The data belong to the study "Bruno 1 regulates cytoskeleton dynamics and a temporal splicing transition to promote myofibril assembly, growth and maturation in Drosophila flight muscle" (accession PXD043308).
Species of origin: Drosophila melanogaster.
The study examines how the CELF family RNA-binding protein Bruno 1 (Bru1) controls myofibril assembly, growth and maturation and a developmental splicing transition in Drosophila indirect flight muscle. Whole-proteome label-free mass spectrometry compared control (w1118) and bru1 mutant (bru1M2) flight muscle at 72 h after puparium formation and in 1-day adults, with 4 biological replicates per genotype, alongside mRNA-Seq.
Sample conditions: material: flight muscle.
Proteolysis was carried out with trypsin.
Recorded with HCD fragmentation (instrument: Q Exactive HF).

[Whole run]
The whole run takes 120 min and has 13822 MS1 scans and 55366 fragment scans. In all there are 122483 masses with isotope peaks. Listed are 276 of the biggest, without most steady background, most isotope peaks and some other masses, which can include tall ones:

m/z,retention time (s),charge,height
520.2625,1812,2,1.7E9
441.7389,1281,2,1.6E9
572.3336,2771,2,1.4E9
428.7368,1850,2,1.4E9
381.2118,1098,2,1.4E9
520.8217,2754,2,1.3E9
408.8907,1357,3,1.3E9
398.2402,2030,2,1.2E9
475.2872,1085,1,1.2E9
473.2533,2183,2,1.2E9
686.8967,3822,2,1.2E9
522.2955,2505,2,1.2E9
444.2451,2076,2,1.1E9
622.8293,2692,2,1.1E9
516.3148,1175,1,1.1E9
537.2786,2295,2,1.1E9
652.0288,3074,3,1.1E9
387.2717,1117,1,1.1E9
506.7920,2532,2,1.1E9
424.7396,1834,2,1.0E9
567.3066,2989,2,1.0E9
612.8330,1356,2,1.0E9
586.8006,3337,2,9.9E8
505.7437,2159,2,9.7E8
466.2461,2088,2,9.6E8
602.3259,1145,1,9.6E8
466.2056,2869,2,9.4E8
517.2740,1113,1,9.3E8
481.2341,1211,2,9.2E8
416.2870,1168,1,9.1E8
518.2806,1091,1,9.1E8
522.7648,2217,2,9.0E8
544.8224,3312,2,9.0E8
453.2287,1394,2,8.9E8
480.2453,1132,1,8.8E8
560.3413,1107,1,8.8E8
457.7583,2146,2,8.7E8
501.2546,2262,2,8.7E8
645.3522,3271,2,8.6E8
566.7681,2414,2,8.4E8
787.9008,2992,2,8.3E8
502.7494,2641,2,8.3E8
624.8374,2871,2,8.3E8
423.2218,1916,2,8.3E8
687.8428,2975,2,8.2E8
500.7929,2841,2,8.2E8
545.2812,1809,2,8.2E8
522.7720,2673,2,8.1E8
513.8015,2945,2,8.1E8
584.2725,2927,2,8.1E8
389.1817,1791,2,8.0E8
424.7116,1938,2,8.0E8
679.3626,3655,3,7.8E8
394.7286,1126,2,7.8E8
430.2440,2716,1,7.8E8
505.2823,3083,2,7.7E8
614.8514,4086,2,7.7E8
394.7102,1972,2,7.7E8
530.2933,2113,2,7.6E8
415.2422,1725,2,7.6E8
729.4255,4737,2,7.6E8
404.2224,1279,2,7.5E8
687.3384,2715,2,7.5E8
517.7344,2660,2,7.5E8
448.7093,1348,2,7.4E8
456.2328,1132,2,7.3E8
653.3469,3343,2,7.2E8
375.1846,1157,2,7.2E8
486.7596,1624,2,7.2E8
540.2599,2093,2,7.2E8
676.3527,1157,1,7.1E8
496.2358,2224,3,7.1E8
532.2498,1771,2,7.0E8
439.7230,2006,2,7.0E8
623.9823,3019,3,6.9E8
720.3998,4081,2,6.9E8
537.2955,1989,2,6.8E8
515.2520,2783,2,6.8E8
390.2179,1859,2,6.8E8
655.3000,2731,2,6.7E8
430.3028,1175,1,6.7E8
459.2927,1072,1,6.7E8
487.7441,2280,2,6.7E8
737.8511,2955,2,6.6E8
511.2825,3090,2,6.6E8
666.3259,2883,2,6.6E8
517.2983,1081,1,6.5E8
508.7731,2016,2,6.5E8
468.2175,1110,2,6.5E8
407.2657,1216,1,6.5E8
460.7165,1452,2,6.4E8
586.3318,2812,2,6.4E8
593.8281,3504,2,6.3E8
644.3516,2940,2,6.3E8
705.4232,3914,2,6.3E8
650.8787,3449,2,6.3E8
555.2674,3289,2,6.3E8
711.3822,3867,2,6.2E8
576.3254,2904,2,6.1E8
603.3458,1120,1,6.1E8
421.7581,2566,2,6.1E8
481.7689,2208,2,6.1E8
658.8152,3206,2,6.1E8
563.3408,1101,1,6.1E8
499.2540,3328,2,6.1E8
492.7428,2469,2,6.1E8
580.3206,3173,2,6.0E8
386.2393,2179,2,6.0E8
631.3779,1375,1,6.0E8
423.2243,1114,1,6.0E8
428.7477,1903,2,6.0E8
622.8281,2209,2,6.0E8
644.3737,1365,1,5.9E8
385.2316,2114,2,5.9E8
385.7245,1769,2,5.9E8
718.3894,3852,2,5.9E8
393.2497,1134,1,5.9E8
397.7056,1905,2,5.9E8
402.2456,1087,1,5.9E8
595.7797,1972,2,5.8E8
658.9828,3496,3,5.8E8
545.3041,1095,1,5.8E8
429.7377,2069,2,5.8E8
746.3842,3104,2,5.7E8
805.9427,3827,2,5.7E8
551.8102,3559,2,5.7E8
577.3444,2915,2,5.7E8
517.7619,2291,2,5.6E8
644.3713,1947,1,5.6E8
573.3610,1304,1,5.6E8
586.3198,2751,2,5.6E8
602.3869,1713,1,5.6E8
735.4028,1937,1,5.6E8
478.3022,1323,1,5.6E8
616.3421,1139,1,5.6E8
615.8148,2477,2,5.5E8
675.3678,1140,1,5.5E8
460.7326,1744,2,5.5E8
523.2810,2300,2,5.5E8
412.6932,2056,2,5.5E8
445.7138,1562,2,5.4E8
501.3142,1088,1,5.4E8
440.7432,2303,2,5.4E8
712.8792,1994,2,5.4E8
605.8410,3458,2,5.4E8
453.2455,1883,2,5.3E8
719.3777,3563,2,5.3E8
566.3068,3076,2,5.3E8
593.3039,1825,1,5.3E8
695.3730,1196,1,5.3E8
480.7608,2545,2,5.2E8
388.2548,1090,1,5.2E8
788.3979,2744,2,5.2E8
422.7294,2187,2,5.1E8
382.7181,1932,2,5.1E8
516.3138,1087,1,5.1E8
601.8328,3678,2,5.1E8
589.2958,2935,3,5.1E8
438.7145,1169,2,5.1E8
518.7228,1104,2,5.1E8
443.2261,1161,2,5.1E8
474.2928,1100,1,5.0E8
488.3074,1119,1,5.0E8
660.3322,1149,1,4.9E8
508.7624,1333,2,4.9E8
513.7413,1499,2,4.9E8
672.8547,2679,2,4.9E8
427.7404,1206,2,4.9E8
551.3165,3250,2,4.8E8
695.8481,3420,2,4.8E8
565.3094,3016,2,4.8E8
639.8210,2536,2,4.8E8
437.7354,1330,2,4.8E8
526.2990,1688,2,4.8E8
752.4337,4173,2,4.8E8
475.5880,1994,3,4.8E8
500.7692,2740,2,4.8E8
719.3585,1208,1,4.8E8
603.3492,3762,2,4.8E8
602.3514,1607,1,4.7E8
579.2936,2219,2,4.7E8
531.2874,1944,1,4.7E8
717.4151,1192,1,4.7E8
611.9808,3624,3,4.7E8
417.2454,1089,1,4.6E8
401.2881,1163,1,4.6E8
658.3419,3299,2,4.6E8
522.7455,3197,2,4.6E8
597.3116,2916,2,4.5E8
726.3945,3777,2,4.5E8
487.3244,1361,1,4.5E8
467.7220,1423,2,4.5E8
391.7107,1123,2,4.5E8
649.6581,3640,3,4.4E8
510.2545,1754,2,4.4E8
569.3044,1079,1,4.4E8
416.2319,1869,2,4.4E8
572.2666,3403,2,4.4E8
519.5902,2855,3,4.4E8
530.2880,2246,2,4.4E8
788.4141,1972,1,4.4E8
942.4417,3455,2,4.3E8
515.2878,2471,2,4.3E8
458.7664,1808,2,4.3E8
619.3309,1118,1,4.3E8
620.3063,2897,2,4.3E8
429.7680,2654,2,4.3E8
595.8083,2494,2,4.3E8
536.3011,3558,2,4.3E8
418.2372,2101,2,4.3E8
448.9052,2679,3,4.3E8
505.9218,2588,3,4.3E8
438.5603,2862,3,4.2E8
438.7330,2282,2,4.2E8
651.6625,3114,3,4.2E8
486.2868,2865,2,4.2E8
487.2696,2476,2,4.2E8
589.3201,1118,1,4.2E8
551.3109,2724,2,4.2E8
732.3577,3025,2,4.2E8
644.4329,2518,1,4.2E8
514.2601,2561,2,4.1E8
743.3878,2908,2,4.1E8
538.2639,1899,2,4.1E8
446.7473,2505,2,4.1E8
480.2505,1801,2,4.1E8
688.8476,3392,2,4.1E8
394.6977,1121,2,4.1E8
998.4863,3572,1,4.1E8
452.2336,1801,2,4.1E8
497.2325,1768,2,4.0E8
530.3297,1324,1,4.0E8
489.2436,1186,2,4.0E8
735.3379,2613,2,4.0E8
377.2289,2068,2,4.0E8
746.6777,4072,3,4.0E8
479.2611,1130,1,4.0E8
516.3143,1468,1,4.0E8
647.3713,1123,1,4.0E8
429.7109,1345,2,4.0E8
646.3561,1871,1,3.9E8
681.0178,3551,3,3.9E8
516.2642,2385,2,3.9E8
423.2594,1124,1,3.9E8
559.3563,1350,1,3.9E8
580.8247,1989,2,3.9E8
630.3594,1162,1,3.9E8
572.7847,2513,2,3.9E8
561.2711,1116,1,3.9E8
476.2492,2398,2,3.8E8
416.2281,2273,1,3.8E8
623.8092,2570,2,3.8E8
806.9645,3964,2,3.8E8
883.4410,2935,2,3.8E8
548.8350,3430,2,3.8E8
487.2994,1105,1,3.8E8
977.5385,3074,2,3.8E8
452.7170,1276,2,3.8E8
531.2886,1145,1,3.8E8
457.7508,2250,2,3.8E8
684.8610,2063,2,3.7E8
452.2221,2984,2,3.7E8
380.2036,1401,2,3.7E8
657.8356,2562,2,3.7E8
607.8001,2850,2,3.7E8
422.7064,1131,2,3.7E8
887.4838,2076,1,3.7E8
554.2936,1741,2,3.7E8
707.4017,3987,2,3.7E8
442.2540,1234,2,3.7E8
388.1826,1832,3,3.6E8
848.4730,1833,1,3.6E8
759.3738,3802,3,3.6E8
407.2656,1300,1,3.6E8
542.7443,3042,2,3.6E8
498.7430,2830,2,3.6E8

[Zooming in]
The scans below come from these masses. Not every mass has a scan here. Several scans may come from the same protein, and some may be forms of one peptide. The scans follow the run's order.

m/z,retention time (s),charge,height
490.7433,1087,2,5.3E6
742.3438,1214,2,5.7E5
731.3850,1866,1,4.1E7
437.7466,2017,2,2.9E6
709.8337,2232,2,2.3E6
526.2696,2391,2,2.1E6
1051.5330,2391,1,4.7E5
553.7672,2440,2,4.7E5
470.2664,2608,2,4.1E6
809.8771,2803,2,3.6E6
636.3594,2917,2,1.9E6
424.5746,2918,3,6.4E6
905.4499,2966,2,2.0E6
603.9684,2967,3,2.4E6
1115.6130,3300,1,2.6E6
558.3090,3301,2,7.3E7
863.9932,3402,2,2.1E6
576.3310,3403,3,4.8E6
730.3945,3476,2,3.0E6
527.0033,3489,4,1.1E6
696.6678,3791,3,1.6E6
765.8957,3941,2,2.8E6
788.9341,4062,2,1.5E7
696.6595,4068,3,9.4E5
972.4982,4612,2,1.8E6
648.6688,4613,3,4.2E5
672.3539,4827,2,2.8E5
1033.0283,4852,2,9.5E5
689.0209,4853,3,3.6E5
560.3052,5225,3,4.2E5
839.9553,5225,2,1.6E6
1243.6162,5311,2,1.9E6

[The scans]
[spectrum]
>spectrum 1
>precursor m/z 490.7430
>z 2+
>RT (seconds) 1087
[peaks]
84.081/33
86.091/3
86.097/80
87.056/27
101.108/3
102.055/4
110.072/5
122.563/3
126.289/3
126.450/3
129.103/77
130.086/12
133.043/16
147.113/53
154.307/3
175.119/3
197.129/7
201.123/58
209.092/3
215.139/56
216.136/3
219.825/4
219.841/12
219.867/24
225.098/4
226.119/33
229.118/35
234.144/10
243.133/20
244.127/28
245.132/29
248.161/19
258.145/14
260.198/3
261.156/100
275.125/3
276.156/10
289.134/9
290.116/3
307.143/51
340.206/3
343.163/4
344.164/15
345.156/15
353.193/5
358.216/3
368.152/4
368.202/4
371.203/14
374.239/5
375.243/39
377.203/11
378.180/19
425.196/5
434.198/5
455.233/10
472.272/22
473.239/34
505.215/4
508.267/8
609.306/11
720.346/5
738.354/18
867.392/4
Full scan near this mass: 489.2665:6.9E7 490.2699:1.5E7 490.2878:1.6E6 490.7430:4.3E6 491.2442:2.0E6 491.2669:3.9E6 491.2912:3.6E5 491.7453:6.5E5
Possible identities:
- LEETHHSK, 99%
Source protein: Synaptotagmin 1 (Syt1, P21521)
Fragment ions: 84.081 [immonium K-NH3], 86.097 [immonium L/I], 101.108 [immonium K], 102.055 [immonium E], 110.072 [immonium H], 129.103 [y1-H2O], 130.086 [y1-NH3], 147.113 [y1], 215.139 [a2], 216.136 [y2-H2O], 234.144 [y2], 243.133 [b2], 353.193 [y3-H2O], 368.152 [int(ETH)], 371.203 [y3], 425.196 [y7-H2O 2+], 434.198 [y7 2+], 505.215 [int(ETHH)], 508.267 [y4], 609.306 [y5], 720.346 [y6-H2O], 738.354 [y6], 867.392 [y7]

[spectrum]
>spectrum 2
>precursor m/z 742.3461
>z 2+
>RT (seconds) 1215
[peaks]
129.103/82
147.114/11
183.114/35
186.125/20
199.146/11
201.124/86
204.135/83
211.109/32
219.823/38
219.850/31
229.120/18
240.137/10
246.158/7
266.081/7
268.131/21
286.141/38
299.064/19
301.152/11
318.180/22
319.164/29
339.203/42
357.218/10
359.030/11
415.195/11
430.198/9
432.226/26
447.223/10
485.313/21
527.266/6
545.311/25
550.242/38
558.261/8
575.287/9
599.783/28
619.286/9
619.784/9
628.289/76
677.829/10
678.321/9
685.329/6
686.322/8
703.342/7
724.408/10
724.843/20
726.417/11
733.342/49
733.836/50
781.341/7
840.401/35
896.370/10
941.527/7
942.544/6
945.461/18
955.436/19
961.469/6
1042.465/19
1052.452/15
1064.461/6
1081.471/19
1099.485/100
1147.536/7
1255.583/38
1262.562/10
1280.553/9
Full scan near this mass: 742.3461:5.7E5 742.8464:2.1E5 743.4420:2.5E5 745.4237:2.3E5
Possible identities:
- EVGVGSDHQQQDGK, 99%
Source protein: Isoform B of V-type proton ATPase subunit H (VhaSFD, Q9V3J1-2)
Fragment ions: 129.103 [y1-H2O], 147.114 [y1], 186.125 [y2-H2O], 201.124 [a2], 204.135 [y2], 211.109 [b2-H2O], 229.120 [b2], 268.131 [b3-H2O], 286.141 [b3], 301.152 [y3-H2O], 319.164 [y3], 430.198 [y4-NH3], 447.223 [y4], 550.242 [y10 2+], 558.261 [y5-NH3], 575.287 [y5], 599.783 [y11 2+], 619.286 [y12-H2O 2+], 619.784 [y12-NH3 2+], 628.289 [y12 2+], 677.829 [y13 2+], 685.329 [y6-H2O], 686.322 [y6-NH3], 703.342 [y6], 733.342 [prec-H2O 2+], 733.836 [prec-NH3 2+], 781.341 [b8], 840.401 [y7], 955.436 [y8], 1042.465 [y9], 1081.471 [y10-H2O], 1099.485 [y10], 1147.536 [b11-H2O], 1255.583 [y12], 1262.562 [b12-H2O], 1280.553 [b12]

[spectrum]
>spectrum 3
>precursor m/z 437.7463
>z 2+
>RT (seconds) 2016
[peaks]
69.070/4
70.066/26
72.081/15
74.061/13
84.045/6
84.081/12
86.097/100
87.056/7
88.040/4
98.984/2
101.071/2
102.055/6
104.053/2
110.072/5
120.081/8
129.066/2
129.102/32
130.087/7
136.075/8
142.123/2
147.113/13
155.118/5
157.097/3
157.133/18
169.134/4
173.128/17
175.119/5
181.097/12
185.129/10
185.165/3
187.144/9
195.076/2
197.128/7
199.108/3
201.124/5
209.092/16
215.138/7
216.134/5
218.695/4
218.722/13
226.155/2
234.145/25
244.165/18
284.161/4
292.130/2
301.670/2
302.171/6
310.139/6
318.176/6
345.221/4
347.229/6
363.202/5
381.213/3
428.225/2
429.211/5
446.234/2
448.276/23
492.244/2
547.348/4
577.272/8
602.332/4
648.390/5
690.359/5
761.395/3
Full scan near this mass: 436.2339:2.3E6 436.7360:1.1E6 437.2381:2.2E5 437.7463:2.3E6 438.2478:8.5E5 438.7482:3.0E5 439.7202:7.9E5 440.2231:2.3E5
Possible identities:
- IAIMQNGK, 98%
Source protein: Synaptotagmin 1 (Syt1, P21521)
Fragment ions: 84.045 [immonium Q-NH3], 84.081 [immonium K-NH3], 86.097 [immonium L/I], 87.056 [immonium N], 101.071 [immonium Q], 104.053 [immonium M], 129.102 [y1-H2O], 130.087 [y1-NH3], 147.113 [y1], 157.133 [a2], 185.129 [b2], 318.176 [y3], 428.225 [y4-H2O], 429.211 [y4-NH3], 446.234 [y4], 577.272 [y5], 690.359 [y6], 761.395 [y7]

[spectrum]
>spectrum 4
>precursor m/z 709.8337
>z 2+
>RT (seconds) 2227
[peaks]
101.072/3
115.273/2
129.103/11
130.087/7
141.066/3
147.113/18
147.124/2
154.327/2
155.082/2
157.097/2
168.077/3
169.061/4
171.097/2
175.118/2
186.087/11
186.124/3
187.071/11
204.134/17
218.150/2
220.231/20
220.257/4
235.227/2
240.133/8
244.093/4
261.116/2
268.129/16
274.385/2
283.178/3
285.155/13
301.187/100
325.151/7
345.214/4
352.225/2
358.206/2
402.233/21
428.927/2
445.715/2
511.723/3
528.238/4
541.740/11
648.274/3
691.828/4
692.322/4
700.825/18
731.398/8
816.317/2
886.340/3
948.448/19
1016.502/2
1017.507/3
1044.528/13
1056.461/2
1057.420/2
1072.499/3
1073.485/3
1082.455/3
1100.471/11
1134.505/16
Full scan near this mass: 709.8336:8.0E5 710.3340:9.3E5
Possible identities:
- QGVGEGC(+57.02)SELTPGK, 99%
Source protein: GH14121p (Dmel\CG8043, Q9VHN4)
Fragment ions: 101.072 [a1], 129.103 [y1-H2O], 130.087 [y1-NH3], 147.113 [y1], 155.082 [int(PG)], 157.097 [int(GV)], 168.077 [b2-H2O], 169.061 [b2-NH3], 186.087 [b2], 186.124 [y2-H2O], 187.071 [int(GE)], 204.134 [y2], 244.093 [int(GEG)], 268.129 [b3-NH3], 283.178 [y3-H2O], 285.155 [b3], 301.187 [y3], 325.151 [b4-NH3], 402.233 [y4], 528.238 [b6], 700.825 [prec-H2O 2+], 731.398 [y7], 886.340 [b9-H2O], 948.448 [y9], 1100.471 [b11-H2O], 1134.505 [y11]

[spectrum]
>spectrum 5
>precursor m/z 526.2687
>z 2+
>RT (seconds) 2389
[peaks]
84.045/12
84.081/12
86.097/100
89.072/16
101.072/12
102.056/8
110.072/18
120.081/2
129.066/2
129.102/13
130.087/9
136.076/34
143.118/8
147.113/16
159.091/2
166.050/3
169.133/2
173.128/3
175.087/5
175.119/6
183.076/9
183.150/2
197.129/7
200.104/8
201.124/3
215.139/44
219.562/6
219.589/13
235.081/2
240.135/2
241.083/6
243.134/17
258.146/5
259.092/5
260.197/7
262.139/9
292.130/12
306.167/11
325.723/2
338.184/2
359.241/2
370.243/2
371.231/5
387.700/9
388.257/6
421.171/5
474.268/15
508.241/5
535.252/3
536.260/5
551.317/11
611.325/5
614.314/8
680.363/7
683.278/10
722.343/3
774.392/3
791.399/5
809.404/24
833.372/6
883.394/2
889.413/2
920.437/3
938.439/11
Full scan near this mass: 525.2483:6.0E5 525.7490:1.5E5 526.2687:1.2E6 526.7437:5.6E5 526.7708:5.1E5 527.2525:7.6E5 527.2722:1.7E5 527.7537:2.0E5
Possible identities:
- LEEEYQLK, 99%
Source protein: GM08665p (l(2)k14505, Q8T3M6)
Fragment ions: 84.045 [immonium E-H2O], 84.081 [immonium K-NH3], 86.097 [immonium L/I], 101.072 [immonium Q], 102.056 [immonium E], 129.102 [y1-H2O], 130.087 [y1-NH3], 136.076 [immonium Y], 147.113 [y1], 215.139 [a2], 241.083 [int(EE-H2O)], 243.134 [b2], 259.092 [int(EE)], 260.197 [y2], 292.130 [int(YQ)], 370.243 [y3-H2O], 371.231 [y3-NH3], 388.257 [y3], 421.171 [int(EYQ)], 551.317 [y4], 680.363 [y5], 791.399 [y6-H2O], 809.404 [y6], 920.437 [y7-H2O], 938.439 [y7]

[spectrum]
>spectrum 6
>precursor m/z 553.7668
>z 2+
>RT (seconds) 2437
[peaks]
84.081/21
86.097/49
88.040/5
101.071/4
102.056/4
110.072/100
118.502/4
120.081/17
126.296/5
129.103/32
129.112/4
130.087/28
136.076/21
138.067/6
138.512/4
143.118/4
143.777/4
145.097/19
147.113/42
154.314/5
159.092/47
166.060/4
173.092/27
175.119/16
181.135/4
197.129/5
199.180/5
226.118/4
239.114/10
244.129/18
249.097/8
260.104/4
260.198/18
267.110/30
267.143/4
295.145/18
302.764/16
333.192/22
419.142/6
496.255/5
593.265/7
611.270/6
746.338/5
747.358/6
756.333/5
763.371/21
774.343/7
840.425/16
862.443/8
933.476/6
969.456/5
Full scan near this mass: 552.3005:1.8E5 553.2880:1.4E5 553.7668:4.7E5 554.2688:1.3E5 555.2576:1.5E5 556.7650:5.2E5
Possible identities:
- HEGISSYWK, 99%
Source protein: Mitochondrial 2-oxodicarboxylate carrier (Dmel\CG5254, Q9V3T2)
Fragment ions: 84.081 [immonium K-NH3], 86.097 [immonium L/I], 102.056 [immonium E], 110.072 [immonium H], 129.103 [y1-H2O], 130.087 [y1-NH3], 136.076 [immonium Y], 147.113 [y1], 159.092 [immonium W], 239.114 [a2], 249.097 [b2-H2O], 267.110 [b2], 333.192 [y2], 496.255 [y3], 593.265 [b6-H2O], 611.270 [b6], 756.333 [b7-H2O], 774.343 [b7], 840.425 [y7], 969.456 [y8]
Probable second peptide in the scan: TAAVC(+57.02)VITDR (2+, m/z 553.29): 173.092 [b2], 175.119 [y1], 244.129 [b3], 763.371 [y6], 862.443 [y7], 933.476 [y8]

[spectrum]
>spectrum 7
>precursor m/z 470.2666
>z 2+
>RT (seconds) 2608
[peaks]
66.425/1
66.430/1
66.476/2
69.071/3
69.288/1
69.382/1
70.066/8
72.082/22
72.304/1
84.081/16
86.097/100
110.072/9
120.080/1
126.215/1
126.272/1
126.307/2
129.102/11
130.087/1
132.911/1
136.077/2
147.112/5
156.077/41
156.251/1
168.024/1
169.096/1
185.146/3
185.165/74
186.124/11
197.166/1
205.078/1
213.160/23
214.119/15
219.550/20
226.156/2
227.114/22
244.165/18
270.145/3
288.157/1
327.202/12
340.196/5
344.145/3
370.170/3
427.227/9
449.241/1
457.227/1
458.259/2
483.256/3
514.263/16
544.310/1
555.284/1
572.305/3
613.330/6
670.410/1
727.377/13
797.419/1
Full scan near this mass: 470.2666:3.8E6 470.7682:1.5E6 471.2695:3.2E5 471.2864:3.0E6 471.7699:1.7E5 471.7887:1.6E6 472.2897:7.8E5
Possible identities: no reliable match

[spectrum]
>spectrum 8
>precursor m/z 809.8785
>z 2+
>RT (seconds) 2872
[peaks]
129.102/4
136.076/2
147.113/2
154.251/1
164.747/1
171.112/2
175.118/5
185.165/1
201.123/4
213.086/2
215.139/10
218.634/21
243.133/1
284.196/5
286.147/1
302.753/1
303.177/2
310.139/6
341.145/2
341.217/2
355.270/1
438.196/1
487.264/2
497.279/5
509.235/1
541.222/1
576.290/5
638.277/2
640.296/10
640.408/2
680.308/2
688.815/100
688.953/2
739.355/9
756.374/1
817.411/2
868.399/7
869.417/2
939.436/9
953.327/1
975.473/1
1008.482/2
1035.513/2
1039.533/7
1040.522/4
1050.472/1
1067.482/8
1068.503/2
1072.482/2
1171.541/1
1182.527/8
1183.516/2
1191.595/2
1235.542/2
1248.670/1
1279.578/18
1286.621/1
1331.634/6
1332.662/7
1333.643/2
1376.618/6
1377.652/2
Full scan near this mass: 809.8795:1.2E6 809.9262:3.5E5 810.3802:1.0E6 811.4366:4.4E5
Possible identities:
- ELPPDQAEYC(+57.02)IQR, 99%
Source protein: Alpha-actinin, sarcomeric (Actn, P18091)
Fragment ions: 136.076 [immonium Y], 175.118 [y1], 213.086 [int(PD)], 215.139 [a2], 243.133 [b2], 286.147 [y2-NH3], 303.177 [y2], 310.139 [int(PPD)], 341.145 [int(PDQ)], 438.196 [int(PPDQ)], 509.235 [int(PPDQA)], 541.222 [int(PDQAE)], 576.290 [y4], 638.277 [int(PPDQAE)], 640.296 [y10 2+], 680.308 [y11-NH3 2+], 688.815 [y11 2+], 739.355 [y5], 868.399 [y6], 939.436 [y7], 1050.472 [y8-NH3], 1067.482 [y8], 1182.527 [y9], 1279.578 [y10], 1376.618 [y11]

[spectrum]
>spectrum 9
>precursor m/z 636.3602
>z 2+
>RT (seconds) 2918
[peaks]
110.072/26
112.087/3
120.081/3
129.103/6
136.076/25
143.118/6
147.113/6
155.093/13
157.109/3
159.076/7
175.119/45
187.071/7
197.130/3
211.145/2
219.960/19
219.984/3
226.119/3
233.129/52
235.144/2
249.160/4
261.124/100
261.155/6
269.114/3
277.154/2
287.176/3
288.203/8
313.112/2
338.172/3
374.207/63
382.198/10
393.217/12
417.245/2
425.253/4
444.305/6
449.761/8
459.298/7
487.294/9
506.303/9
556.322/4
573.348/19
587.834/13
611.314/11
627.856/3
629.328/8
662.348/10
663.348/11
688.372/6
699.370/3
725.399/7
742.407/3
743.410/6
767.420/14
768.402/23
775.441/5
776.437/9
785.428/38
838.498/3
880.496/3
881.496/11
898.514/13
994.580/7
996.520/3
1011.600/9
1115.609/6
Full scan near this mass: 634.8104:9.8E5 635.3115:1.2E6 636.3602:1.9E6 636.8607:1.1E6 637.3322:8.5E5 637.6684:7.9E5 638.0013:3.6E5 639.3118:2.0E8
Possible identities:
- PYILPDELRR, 99%
Source protein: Alpha-actinin, sarcomeric (Actn, P18091)
Fragment ions: 112.087 [immonium R-NH3], 136.076 [immonium Y], 157.109 [y1-H2O], 175.119 [y1], 211.145 [int(LP)], 233.129 [a2], 249.160 [int(YI-CO)], 261.124 [b2], 277.154 [int(YI)], 374.207 [b3], 393.217 [y6 2+], 444.305 [y3], 449.761 [y7 2+], 459.298 [a4], 487.294 [b4], 506.303 [y8 2+], 556.322 [y4-NH3], 573.348 [y4], 587.834 [y9 2+], 611.314 [int(PDELR)], 688.372 [y5], 699.370 [b6], 767.420 [y6-H2O], 768.402 [y6-NH3], 785.428 [y6], 880.496 [y7-H2O], 881.496 [y7-NH3], 898.514 [y7], 994.580 [y8-NH3], 1011.600 [y8]

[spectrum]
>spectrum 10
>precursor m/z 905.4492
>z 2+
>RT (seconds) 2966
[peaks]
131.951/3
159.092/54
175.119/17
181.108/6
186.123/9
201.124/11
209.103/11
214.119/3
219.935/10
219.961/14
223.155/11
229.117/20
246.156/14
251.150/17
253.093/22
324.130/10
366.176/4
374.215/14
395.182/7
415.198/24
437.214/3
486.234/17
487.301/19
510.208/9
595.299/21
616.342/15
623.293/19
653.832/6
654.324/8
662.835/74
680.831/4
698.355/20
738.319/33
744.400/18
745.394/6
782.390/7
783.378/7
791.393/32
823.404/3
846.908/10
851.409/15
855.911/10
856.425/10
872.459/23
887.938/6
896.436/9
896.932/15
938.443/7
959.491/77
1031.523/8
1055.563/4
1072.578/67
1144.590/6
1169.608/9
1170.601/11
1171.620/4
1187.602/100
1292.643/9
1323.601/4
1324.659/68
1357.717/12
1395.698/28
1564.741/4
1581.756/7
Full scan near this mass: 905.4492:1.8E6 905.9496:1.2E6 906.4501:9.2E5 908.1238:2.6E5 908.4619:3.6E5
Possible identities:
- VEWAHDLSQQELQAR, 99%
Source protein: GM08665p (l(2)k14505, Q8T3M6)
Fragment ions: 159.092 [immonium W], 175.119 [y1], 181.108 [int(AH-CO)], 201.124 [a2], 209.103 [int(AH)], 229.117 [b2], 246.156 [y2], 253.093 [int(HD)], 324.130 [int(AHD)], 366.176 [int(HDL)], 374.215 [y3], 395.182 [int(WAH)], 415.198 [b3], 437.214 [int(AHDL)], 486.234 [b4], 487.301 [y4], 510.208 [int(WAHD)], 595.299 [a5], 616.342 [y5], 623.293 [b5], 653.832 [y11-H2O 2+], 654.324 [y11-NH3 2+], 662.835 [y11 2+], 698.355 [y12 2+], 738.319 [b6], 744.400 [y6], 782.390 [y13-H2O 2+], 791.393 [y13 2+], 846.908 [y14-H2O 2+], 851.409 [b7], 855.911 [y14 2+], 872.459 [y7], 896.436 [prec-H2O 2+], 896.932 [prec-NH3 2+], 938.443 [b8], 959.491 [y8], 1072.578 [y9], 1187.602 [y10], 1323.601 [b11], 1324.659 [y11], 1395.698 [y12], 1564.741 [b13]

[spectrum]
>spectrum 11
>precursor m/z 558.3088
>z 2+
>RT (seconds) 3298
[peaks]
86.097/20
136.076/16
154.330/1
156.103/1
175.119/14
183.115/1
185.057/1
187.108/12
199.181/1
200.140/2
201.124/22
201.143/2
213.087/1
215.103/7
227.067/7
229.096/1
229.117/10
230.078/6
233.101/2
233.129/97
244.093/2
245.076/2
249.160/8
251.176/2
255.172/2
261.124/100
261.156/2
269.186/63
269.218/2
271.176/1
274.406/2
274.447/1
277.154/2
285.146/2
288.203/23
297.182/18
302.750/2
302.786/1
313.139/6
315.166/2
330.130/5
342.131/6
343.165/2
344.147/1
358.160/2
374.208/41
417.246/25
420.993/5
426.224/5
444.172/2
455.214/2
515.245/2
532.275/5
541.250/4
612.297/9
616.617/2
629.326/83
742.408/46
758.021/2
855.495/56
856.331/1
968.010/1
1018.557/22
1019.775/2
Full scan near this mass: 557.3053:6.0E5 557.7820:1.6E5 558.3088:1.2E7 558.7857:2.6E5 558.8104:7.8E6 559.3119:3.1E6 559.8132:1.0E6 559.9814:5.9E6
Against scan 9, this peptide measures about 156.10 Da lighter. Shared peaks include that scan's b2, b3 and y1. Moved by the same mass, divided by the ion's charge: that scan's y3 to 288.203 (y2 here), y4 to 417.246 (y3 here), y5 to 532.275 (y4 here), y6 to 629.326 (y5 here), y6 2+ to 315.166 (y5 2+ here).
Possible identities:
- PYILPDELR, 99%
Source protein: Alpha-actinin, sarcomeric (Actn, P18091)
Fragment ions: 86.097 [immonium L/I], 136.076 [immonium Y], 175.119 [y1], 213.087 [int(PD)], 227.067 [int(DE-H2O)], 233.129 [a2], 245.076 [int(DE)], 249.160 [int(YI-CO)], 261.124 [b2], 271.176 [y2-NH3], 277.154 [int(YI)], 288.203 [y2], 315.166 [y5 2+], 342.131 [int(PDE)], 358.160 [int(DEL)], 374.208 [b3], 417.246 [y3], 455.214 [int(LPDE)], 515.245 [y4-NH3], 532.275 [y4], 612.297 [y5-NH3], 629.326 [y5], 742.408 [y6], 855.495 [y7], 1018.557 [y8]

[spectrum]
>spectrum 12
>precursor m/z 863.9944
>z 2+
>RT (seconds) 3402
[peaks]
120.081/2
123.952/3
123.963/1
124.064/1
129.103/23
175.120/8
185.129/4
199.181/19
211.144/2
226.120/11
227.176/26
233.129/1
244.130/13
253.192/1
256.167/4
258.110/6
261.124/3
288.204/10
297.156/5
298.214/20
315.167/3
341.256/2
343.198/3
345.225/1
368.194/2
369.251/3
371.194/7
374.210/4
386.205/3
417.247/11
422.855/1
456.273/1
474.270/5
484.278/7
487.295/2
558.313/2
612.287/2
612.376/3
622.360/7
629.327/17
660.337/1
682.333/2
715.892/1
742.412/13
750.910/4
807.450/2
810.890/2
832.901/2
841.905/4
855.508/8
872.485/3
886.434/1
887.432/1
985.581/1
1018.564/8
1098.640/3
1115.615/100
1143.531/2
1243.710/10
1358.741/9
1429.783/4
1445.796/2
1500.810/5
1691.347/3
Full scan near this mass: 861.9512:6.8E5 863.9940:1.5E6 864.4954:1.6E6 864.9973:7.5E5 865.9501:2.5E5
Compared with scan 11, this peptide measures about 611.37 Da heavier. The peaks in common include that scan's y1, y2, y3, y5, y6 and y8. Shifted by that mass: scan 11's b2 to 872.485 (b8 here), b3 to 985.581 (b9 here).
Possible identities:
- ILAADKPYILPDELR, 99%
Source protein: Alpha-actinin, sarcomeric (Actn, P18091)
Fragment ions: 175.120 [y1], 185.129 [int(LA)], 199.181 [a2], 211.144 [int(LP)], 227.176 [b2], 233.129 [int(PY-CO)], 244.130 [int(DK)], 256.167 [int(LAA)], 258.110 [int(AAD)], 261.124 [int(PY)], 288.204 [y2], 298.214 [b3], 315.167 [int(ADK)], 341.256 [a4], 369.251 [b4], 371.194 [int(LAAD)], 374.210 [int(PYI)], 386.205 [int(AADK)], 417.247 [y3], 484.278 [b5], 487.295 [int(PYIL)], 558.313 [y9 2+], 612.376 [b6], 622.360 [y10 2+], 629.327 [y5], 742.412 [y6], 750.910 [y13 2+], 807.450 [y14 2+], 872.485 [b8], 985.581 [b9], 1018.564 [y8], 1115.615 [y9], 1243.710 [y10], 1358.741 [y11], 1429.783 [y12], 1500.810 [y13]

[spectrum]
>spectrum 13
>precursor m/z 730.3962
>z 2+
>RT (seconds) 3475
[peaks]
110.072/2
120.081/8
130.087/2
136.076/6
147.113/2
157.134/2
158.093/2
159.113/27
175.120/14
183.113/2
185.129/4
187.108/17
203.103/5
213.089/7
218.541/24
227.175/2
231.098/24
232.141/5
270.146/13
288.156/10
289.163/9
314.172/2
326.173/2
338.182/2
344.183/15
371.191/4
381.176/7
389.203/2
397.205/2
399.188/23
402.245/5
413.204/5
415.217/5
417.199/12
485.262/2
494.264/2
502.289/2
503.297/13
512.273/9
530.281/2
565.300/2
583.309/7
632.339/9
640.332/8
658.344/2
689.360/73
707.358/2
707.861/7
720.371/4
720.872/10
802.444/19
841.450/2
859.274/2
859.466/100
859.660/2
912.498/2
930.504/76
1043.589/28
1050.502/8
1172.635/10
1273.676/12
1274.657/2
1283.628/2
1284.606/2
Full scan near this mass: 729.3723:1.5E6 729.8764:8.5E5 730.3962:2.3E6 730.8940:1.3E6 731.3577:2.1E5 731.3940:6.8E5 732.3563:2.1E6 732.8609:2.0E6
Possible identities:
- SVTELAGIGETLGGR, 90%
Source protein: Barrier-to-autointegration factor (baf, Q9VLU0)
Fragment ions: 157.134 [int(LA-CO)], 158.093 [y1-NH3], 159.113 [a2], 175.120 [y1], 185.129 [int(LA)], 187.108 [b2], 203.103 [int(TE-CO)], 213.089 [int(TE-H2O)], 231.098 [int(TE)], 232.141 [y2], 270.146 [b3-H2O], 288.156 [b3], 289.163 [y3], 314.172 [int(ELA)], 326.173 [int(TEL-H2O)], 344.183 [int(TEL)], 371.191 [int(ELAG)], 389.203 [a4], 399.188 [b4-H2O], 402.245 [y4], 415.217 [int(TELA)], 417.199 [b4], 502.289 [a5], 503.297 [y5], 512.273 [b5-H2O], 530.281 [b5], 583.309 [b6-H2O], 632.339 [y6], 640.332 [b7-H2O], 658.344 [b7], 689.360 [y7], 802.444 [y8], 841.450 [y9-H2O], 859.466 [y9], 912.498 [y10-H2O], 930.504 [y10], 1043.589 [y11], 1172.635 [y12], 1273.676 [y13]

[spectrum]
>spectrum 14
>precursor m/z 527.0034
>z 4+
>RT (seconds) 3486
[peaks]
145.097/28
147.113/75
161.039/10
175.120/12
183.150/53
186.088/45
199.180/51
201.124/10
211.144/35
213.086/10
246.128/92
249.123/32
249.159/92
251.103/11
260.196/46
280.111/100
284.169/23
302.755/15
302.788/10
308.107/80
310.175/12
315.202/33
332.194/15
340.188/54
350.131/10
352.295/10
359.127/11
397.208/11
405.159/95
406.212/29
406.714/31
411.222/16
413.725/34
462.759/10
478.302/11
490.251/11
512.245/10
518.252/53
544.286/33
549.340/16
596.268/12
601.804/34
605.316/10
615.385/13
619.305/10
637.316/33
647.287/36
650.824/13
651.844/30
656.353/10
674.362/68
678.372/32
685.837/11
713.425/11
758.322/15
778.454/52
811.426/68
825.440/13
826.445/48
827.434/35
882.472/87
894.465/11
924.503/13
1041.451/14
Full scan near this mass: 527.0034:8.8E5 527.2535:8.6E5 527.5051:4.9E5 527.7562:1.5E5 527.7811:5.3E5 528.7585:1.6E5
Possible identities:
- C(+57.02)FPLEANADYLHGVSFHK, 99%
Source protein: GH14121p (Dmel\CG8043, Q9VHN4)
Fragment ions: 147.113 [y1], 280.111 [a2], 284.169 [y2], 308.107 [b2], 340.188 [int(PLE)], 397.208 [y7-H2O 2+], 405.159 [b3], 406.212 [y7 2+], 411.222 [int(PLEA)], 462.759 [y8 2+], 490.251 [a4], 518.252 [b4], 544.286 [y9 2+], 601.804 [y10 2+], 637.316 [y11 2+], 647.287 [b5], 656.353 [y6-H2O], 674.362 [y6], 685.837 [y12-NH3 2+], 811.426 [y7], 924.503 [y8]

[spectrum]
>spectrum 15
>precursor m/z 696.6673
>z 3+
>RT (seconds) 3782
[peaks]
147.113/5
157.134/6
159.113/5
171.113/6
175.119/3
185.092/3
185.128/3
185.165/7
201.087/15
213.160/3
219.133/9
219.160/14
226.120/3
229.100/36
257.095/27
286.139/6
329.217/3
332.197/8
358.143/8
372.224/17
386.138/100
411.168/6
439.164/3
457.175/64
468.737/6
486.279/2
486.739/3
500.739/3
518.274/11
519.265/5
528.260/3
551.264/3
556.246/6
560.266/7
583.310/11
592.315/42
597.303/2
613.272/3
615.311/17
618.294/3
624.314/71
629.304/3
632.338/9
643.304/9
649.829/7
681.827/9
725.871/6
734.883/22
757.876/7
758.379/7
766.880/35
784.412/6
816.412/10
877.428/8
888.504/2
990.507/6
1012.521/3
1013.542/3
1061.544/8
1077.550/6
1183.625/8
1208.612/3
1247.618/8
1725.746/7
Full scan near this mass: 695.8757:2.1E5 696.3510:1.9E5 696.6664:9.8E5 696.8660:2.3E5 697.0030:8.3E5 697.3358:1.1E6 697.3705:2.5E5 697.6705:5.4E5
Possible identities: unassigned

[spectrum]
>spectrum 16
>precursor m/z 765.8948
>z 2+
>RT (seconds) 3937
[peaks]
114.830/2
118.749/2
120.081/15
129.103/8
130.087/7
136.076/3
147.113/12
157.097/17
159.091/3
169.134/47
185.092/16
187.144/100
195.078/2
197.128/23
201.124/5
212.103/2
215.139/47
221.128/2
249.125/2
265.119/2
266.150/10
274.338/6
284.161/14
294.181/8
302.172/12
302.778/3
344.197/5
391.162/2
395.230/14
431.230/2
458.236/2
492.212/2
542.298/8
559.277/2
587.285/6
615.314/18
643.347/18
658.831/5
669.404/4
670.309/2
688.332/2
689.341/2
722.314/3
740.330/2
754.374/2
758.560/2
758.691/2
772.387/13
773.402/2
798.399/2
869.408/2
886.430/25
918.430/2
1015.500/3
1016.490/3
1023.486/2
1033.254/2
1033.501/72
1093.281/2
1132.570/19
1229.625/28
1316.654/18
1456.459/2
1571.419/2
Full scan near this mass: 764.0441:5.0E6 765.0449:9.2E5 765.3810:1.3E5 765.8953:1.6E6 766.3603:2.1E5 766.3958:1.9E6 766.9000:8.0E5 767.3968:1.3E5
Possible identities:
- TLSPVFNETFTFK, 99%
Source protein: Synaptotagmin 1 (Syt1, P21521)
Fragment ions: 120.081 [immonium F], 129.103 [y1-H2O], 130.087 [y1-NH3], 147.113 [y1], 157.097 [int(SP-CO)], 185.092 [int(SP)], 187.144 [a2], 197.128 [b2-H2O], 201.124 [int(LS)], 215.139 [b2], 221.128 [int(TF-CO)], 249.125 [int(TF)], 284.161 [b3-H2O], 294.181 [y2], 302.172 [b3], 344.197 [int(PVF)], 391.162 [int(FNE)], 395.230 [y3], 431.230 [int(SPVF)], 492.212 [int(FNET)], 542.298 [y4], 587.285 [int(PVFNE)], 615.314 [y10 2+], 643.347 [y5], 658.831 [y11 2+], 688.332 [int(PVFNET)], 754.374 [y6-H2O], 772.387 [y6], 869.408 [y7-NH3], 886.430 [y7], 1033.501 [y8], 1132.570 [y9], 1229.625 [y10], 1316.654 [y11]

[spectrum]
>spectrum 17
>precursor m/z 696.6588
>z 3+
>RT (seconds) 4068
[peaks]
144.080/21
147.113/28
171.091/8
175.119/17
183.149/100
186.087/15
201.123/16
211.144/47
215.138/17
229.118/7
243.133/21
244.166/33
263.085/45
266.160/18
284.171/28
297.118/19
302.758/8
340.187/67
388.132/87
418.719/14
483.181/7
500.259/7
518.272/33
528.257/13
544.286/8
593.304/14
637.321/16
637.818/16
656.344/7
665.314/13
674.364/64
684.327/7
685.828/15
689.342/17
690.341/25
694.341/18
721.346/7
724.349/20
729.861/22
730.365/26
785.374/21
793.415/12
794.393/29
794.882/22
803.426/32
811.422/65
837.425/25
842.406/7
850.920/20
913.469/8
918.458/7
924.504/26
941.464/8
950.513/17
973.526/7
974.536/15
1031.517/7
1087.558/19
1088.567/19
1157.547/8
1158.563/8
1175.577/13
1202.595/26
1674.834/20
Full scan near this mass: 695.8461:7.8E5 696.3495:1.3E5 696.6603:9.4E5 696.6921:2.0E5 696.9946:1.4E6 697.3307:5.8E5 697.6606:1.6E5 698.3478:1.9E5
Possible identities: no reliable match

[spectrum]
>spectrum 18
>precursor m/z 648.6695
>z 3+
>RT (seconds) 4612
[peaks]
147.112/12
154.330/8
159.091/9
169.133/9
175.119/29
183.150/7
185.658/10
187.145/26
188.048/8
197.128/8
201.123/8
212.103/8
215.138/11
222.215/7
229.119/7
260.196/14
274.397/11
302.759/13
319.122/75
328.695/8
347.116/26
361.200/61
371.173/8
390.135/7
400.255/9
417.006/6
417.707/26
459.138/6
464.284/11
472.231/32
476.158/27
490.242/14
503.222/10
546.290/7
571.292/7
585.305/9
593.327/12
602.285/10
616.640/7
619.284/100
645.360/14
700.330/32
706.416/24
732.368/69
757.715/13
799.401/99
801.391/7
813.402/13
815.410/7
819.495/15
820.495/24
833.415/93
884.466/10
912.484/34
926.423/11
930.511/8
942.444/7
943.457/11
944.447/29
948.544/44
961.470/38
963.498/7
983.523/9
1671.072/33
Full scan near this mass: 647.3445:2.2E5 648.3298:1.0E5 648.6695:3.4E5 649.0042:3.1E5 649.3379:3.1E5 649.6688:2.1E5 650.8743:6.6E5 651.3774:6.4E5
Possible identities:
- VPLC(+57.02)TIDLAQTIEEWR, 99%
Source protein: Synaptotagmin 1 (Syt1, P21521)
Fragment ions: 159.091 [immonium W], 169.133 [a2], 175.119 [y1], 187.145 [int(TI-CO)], 197.128 [b2], 201.123 [int(ID-CO)], 215.138 [int(TI)], 229.119 [int(ID)], 361.200 [y2], 371.173 [int(PLC(+57.02))], 472.231 [y3-H2O], 490.242 [y3], 571.292 [b5], 585.305 [int(PLC(+57.02)TI)], 619.284 [y4], 700.330 [int(PLC(+57.02)TID)], 732.368 [y5], 799.401 [b7], 815.410 [y6-H2O], 833.415 [y6], 912.484 [b8], 943.457 [y7-H2O], 944.447 [y7-NH3], 961.470 [y7], 983.523 [b9]
Probable second peptide in the scan: C(+57.02)WEILEGFLK (2+, m/z 647.83): 147.112 [y1], 260.196 [y2], 347.116 [b2], 464.284 [y4], 476.158 [b3], 593.327 [y5], 706.416 [y6], 819.495 [y7], 948.544 [y8]

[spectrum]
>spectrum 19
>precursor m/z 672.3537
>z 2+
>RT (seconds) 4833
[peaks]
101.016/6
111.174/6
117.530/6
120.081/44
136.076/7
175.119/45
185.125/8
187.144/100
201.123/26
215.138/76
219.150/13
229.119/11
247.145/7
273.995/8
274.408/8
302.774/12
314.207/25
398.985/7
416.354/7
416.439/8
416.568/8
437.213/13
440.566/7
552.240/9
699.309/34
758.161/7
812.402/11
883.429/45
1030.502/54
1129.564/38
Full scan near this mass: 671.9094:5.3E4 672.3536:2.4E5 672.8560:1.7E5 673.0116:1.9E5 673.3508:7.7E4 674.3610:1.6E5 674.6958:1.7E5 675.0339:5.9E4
Possible identities:
- TLVFAIFDFDR, 99%
Source protein: Synaptotagmin 1 (Syt1, P21521)
Fragment ions: 120.081 [immonium F], 175.119 [y1], 187.144 [a2], 215.138 [b2], 219.150 [int(VF-CO)], 247.145 [int(VF)], 314.207 [b3], 437.213 [y3], 552.240 [y4], 699.309 [y5], 883.429 [y7], 1030.502 [y8], 1129.564 [y9]

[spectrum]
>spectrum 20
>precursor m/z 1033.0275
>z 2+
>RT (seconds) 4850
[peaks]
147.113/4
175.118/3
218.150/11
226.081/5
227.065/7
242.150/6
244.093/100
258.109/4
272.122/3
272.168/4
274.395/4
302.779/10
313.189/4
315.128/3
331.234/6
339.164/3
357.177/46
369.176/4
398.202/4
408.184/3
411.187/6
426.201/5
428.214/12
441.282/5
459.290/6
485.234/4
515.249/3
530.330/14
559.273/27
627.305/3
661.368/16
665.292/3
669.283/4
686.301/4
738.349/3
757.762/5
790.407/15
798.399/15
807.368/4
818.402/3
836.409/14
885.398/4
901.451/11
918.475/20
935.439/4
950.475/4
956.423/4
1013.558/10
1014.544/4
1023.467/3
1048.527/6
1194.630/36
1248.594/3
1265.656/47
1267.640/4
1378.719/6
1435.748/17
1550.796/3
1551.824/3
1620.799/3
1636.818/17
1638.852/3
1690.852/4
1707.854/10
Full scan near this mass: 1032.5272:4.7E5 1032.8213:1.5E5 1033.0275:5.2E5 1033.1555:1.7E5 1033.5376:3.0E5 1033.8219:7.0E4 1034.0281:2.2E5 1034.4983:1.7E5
Possible identities:
- DQLASNGLAYLQEMAQLAK selected as M+1, 99%
Source protein: Isoform B of V-type proton ATPase subunit H (VhaSFD, Q9V3J1-2)
Fragment ions: 147.113 [y1], 218.150 [y2], 226.081 [b2-H2O], 227.065 [b2-NH3], 242.150 [int(QL)], 244.093 [b2], 258.109 [int(QE)], 313.189 [int(QLA)], 331.234 [y3], 339.164 [b3-H2O], 357.177 [b3], 411.187 [b4-NH3], 428.214 [b4], 441.282 [y4-H2O], 459.290 [y4], 515.249 [b5], 530.330 [y5], 661.368 [y6], 669.283 [b7-NH3], 686.301 [b7], 790.407 [y7], 901.451 [y8-NH3], 918.475 [y8], 1013.558 [y9-H2O], 1014.544 [y9-NH3], 1194.630 [y10], 1265.656 [y11], 1378.719 [y12], 1435.748 [y13], 1636.818 [y15], 1690.852 [y16-NH3], 1707.854 [y16]

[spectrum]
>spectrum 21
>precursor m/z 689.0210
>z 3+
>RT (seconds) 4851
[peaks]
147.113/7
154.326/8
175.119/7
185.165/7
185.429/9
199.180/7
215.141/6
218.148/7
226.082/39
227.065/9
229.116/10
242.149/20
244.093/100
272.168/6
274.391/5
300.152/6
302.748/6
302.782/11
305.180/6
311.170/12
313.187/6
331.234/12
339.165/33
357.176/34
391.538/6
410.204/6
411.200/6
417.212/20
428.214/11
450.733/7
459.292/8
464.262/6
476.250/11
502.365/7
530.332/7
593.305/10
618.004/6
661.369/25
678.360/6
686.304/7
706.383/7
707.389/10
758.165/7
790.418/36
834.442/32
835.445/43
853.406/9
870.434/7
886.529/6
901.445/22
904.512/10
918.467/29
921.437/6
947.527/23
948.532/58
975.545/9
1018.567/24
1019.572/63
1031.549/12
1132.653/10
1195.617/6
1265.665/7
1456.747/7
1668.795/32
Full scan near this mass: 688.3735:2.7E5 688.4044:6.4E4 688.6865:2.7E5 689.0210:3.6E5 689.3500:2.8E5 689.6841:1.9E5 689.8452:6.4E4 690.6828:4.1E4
Possible identities:
- DQLASNGLAYLQEMAQLAK selected as M+1, 99%
Source protein: Isoform B of V-type proton ATPase subunit H (VhaSFD, Q9V3J1-2)
Fragment ions: 147.113 [y1], 218.148 [y2], 226.082 [b2-H2O], 227.065 [b2-NH3], 242.149 [int(QL)], 244.093 [b2], 313.187 [int(QLA)], 331.234 [y3], 339.165 [b3-H2O], 357.176 [b3], 410.204 [b4-H2O], 428.214 [b4], 450.733 [y8-H2O 2+], 459.292 [y4], 476.250 [int(AYLQ)], 530.332 [y5], 661.369 [y6], 686.304 [b7], 790.418 [y7], 853.406 [b9-NH3], 870.434 [b9], 901.445 [y8-NH3], 918.467 [y8], 1031.549 [y9], 1265.665 [y11]

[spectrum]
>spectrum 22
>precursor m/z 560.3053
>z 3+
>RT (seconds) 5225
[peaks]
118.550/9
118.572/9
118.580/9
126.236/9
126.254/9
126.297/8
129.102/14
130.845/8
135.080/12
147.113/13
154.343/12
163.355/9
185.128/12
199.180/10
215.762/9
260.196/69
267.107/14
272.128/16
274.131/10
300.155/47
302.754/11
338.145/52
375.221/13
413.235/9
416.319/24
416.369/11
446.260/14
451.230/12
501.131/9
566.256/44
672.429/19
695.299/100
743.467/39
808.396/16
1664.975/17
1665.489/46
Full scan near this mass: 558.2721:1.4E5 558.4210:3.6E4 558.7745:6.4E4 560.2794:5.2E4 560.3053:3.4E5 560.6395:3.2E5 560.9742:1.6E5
Possible identities:
- (+42.01)-SHAIDELQAIIADLK, 99%
Source protein: Ubiquitin-like modifier-activating enzyme 5 (Uba5, Q9VYY3)
Fragment ions: 129.102 [y1-H2O], 147.113 [y1], 185.128 [int(AI)], 260.196 [y2], 267.107 [b2], 300.155 [int(AID)], 338.145 [b3], 375.221 [y3], 446.260 [y4], 451.230 [b4], 566.256 [b5], 672.429 [y6], 695.299 [b6], 743.467 [y7]

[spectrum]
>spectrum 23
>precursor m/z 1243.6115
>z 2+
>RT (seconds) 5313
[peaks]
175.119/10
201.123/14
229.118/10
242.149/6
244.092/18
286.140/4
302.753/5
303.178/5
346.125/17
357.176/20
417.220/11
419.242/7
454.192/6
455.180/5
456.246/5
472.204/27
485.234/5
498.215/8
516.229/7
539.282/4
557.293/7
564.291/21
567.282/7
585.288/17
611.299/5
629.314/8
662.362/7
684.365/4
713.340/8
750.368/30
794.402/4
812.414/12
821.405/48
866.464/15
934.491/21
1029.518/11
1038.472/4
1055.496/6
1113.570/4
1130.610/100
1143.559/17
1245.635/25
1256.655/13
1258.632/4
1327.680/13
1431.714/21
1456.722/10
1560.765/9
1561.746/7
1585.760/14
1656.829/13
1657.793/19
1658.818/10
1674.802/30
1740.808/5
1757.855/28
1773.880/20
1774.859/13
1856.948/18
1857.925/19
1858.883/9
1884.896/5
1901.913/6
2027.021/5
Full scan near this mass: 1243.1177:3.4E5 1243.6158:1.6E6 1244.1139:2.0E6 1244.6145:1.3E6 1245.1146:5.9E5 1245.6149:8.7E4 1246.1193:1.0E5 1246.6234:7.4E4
Possible identities:
- DLQDLQVNEWDPVIAWFNQR, 99%
Source protein: GM08665p (l(2)k14505, Q8T3M6)
Fragment ions: 175.119 [y1], 201.123 [a2], 229.118 [b2], 242.149 [int(LQ)], 244.092 [int(QD)], 303.178 [y2], 357.176 [b3], 417.220 [y3], 454.192 [b4-H2O], 455.180 [b4-NH3], 456.246 [int(DLQV)], 472.204 [b4], 485.234 [int(QDLQ)], 557.293 [a5], 564.291 [y4], 567.282 [b5-H2O], 585.288 [b5], 713.340 [b6], 750.368 [y5], 794.402 [b7-H2O], 812.414 [b7], 821.405 [y6], 934.491 [y7], 1038.472 [b9-NH3], 1055.496 [b9], 1130.610 [y9], 1245.635 [y10], 1431.714 [y11], 1560.765 [y12], 1674.802 [y13], 1773.880 [y14], 1884.896 [y15-NH3], 1901.913 [y15]
Probable second peptide in the scan: TEDIGIVTAEEALNYGFSGVMLR (2+, m/z 1243.12): 346.125 [b3], 419.242 [y3], 516.229 [b5], 629.314 [b6], 662.362 [y6], 1029.518 [y9], 1143.559 [y10], 1327.680 [y12], 1456.722 [b14], 1585.760 [y14], 1757.855 [y16], 2027.021 [y19]

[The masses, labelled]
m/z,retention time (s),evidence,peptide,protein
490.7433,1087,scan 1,LEETHHSK,Syt1
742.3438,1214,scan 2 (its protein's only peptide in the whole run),EVGVGSDHQQQDGK,VhaSFD (rests on one peptide)
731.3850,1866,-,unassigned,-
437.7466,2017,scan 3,IAIMQNGK,Syt1
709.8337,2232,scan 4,QGVGEGC(+57.02)SELTPGK,GH14121p (Q9VHN4)
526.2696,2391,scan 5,LEEEYQLK,GM08665p (Q8T3M6)
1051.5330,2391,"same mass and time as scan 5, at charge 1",LEEEYQLK,GM08665p (Q8T3M6)
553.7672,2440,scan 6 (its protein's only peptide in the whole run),HEGISSYWK,Mitochondrial 2-oxodicarboxylate carrier (Q9V3T2) (rests on one peptide)
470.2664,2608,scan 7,unassigned,-
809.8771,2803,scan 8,ELPPDQAEYC(+57.02)IQR,Actn
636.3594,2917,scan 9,PYILPDELRR,Actn
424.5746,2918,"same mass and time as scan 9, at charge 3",PYILPDELRR,Actn
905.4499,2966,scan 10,VEWAHDLSQQELQAR,GM08665p (Q8T3M6)
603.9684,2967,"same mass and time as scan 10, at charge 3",VEWAHDLSQQELQAR,GM08665p (Q8T3M6)
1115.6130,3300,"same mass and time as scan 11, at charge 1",PYILPDELR,Actn
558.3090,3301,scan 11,PYILPDELR,Actn
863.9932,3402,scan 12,ILAADKPYILPDELR,Actn
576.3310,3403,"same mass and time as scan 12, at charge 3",ILAADKPYILPDELR,Actn
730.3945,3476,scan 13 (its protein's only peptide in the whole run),SVTELAGIGETLGGR,baf (rests on one peptide)
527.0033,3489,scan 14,C(+57.02)FPLEANADYLHGVSFHK,GH14121p (Q9VHN4)
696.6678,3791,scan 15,unassigned,-
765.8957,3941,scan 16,TLSPVFNETFTFK,Syt1
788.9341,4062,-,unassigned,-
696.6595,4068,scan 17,unassigned,-
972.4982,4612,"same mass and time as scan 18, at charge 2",VPLC(+57.02)TIDLAQTIEEWR,Syt1
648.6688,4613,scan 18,VPLC(+57.02)TIDLAQTIEEWR,Syt1
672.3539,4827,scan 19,TLVFAIFDFDR,Syt1
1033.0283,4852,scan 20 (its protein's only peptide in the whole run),DQLASNGLAYLQEMAQLAK selected as M+1,VhaSFD (rests on one peptide)
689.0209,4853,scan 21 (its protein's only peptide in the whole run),DQLASNGLAYLQEMAQLAK selected as M+1,VhaSFD (rests on one peptide)
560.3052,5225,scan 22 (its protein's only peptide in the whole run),(+42.01)-SHAIDELQAIIADLK,Uba5 (rests on one peptide)
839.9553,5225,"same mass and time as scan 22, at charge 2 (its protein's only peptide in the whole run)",(+42.01)-SHAIDELQAIIADLK,Uba5 (rests on one peptide)
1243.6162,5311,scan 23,DLQDLQVNEWDPVIAWFNQR,GM08665p (Q8T3M6)

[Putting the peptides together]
- Scans 1, 3, 16, 18 and 19: 5 peptides of Synaptotagmin 1 (Syt1, P21521). These scans cover residues 34-41, 252-264, 275-285, 297-312 and 367-374 of its 474 residues.
- Scans 2, 20 and 21: 2 peptides of Isoform B of V-type proton ATPase subunit H (VhaSFD, Q9V3J1-2). These scans cover residues 167-185 and 229-242 of its 542 residues.
- Scans 4 and 14: 2 peptides of GH14121p (Dmel\CG8043, Q9VHN4). These scans cover residues 214-245 of its 348 residues.
- Scans 5, 10 and 23: 3 peptides of GM08665p (l(2)k14505, Q8T3M6). These scans cover residues 140-159, 230-237 and 242-256 of its 279 residues.
- Scans 8, 9, 11 and 12: 4 peptides of Alpha-actinin, sarcomeric (Actn, P18091). These scans cover residues 867-895 of its 924 residues.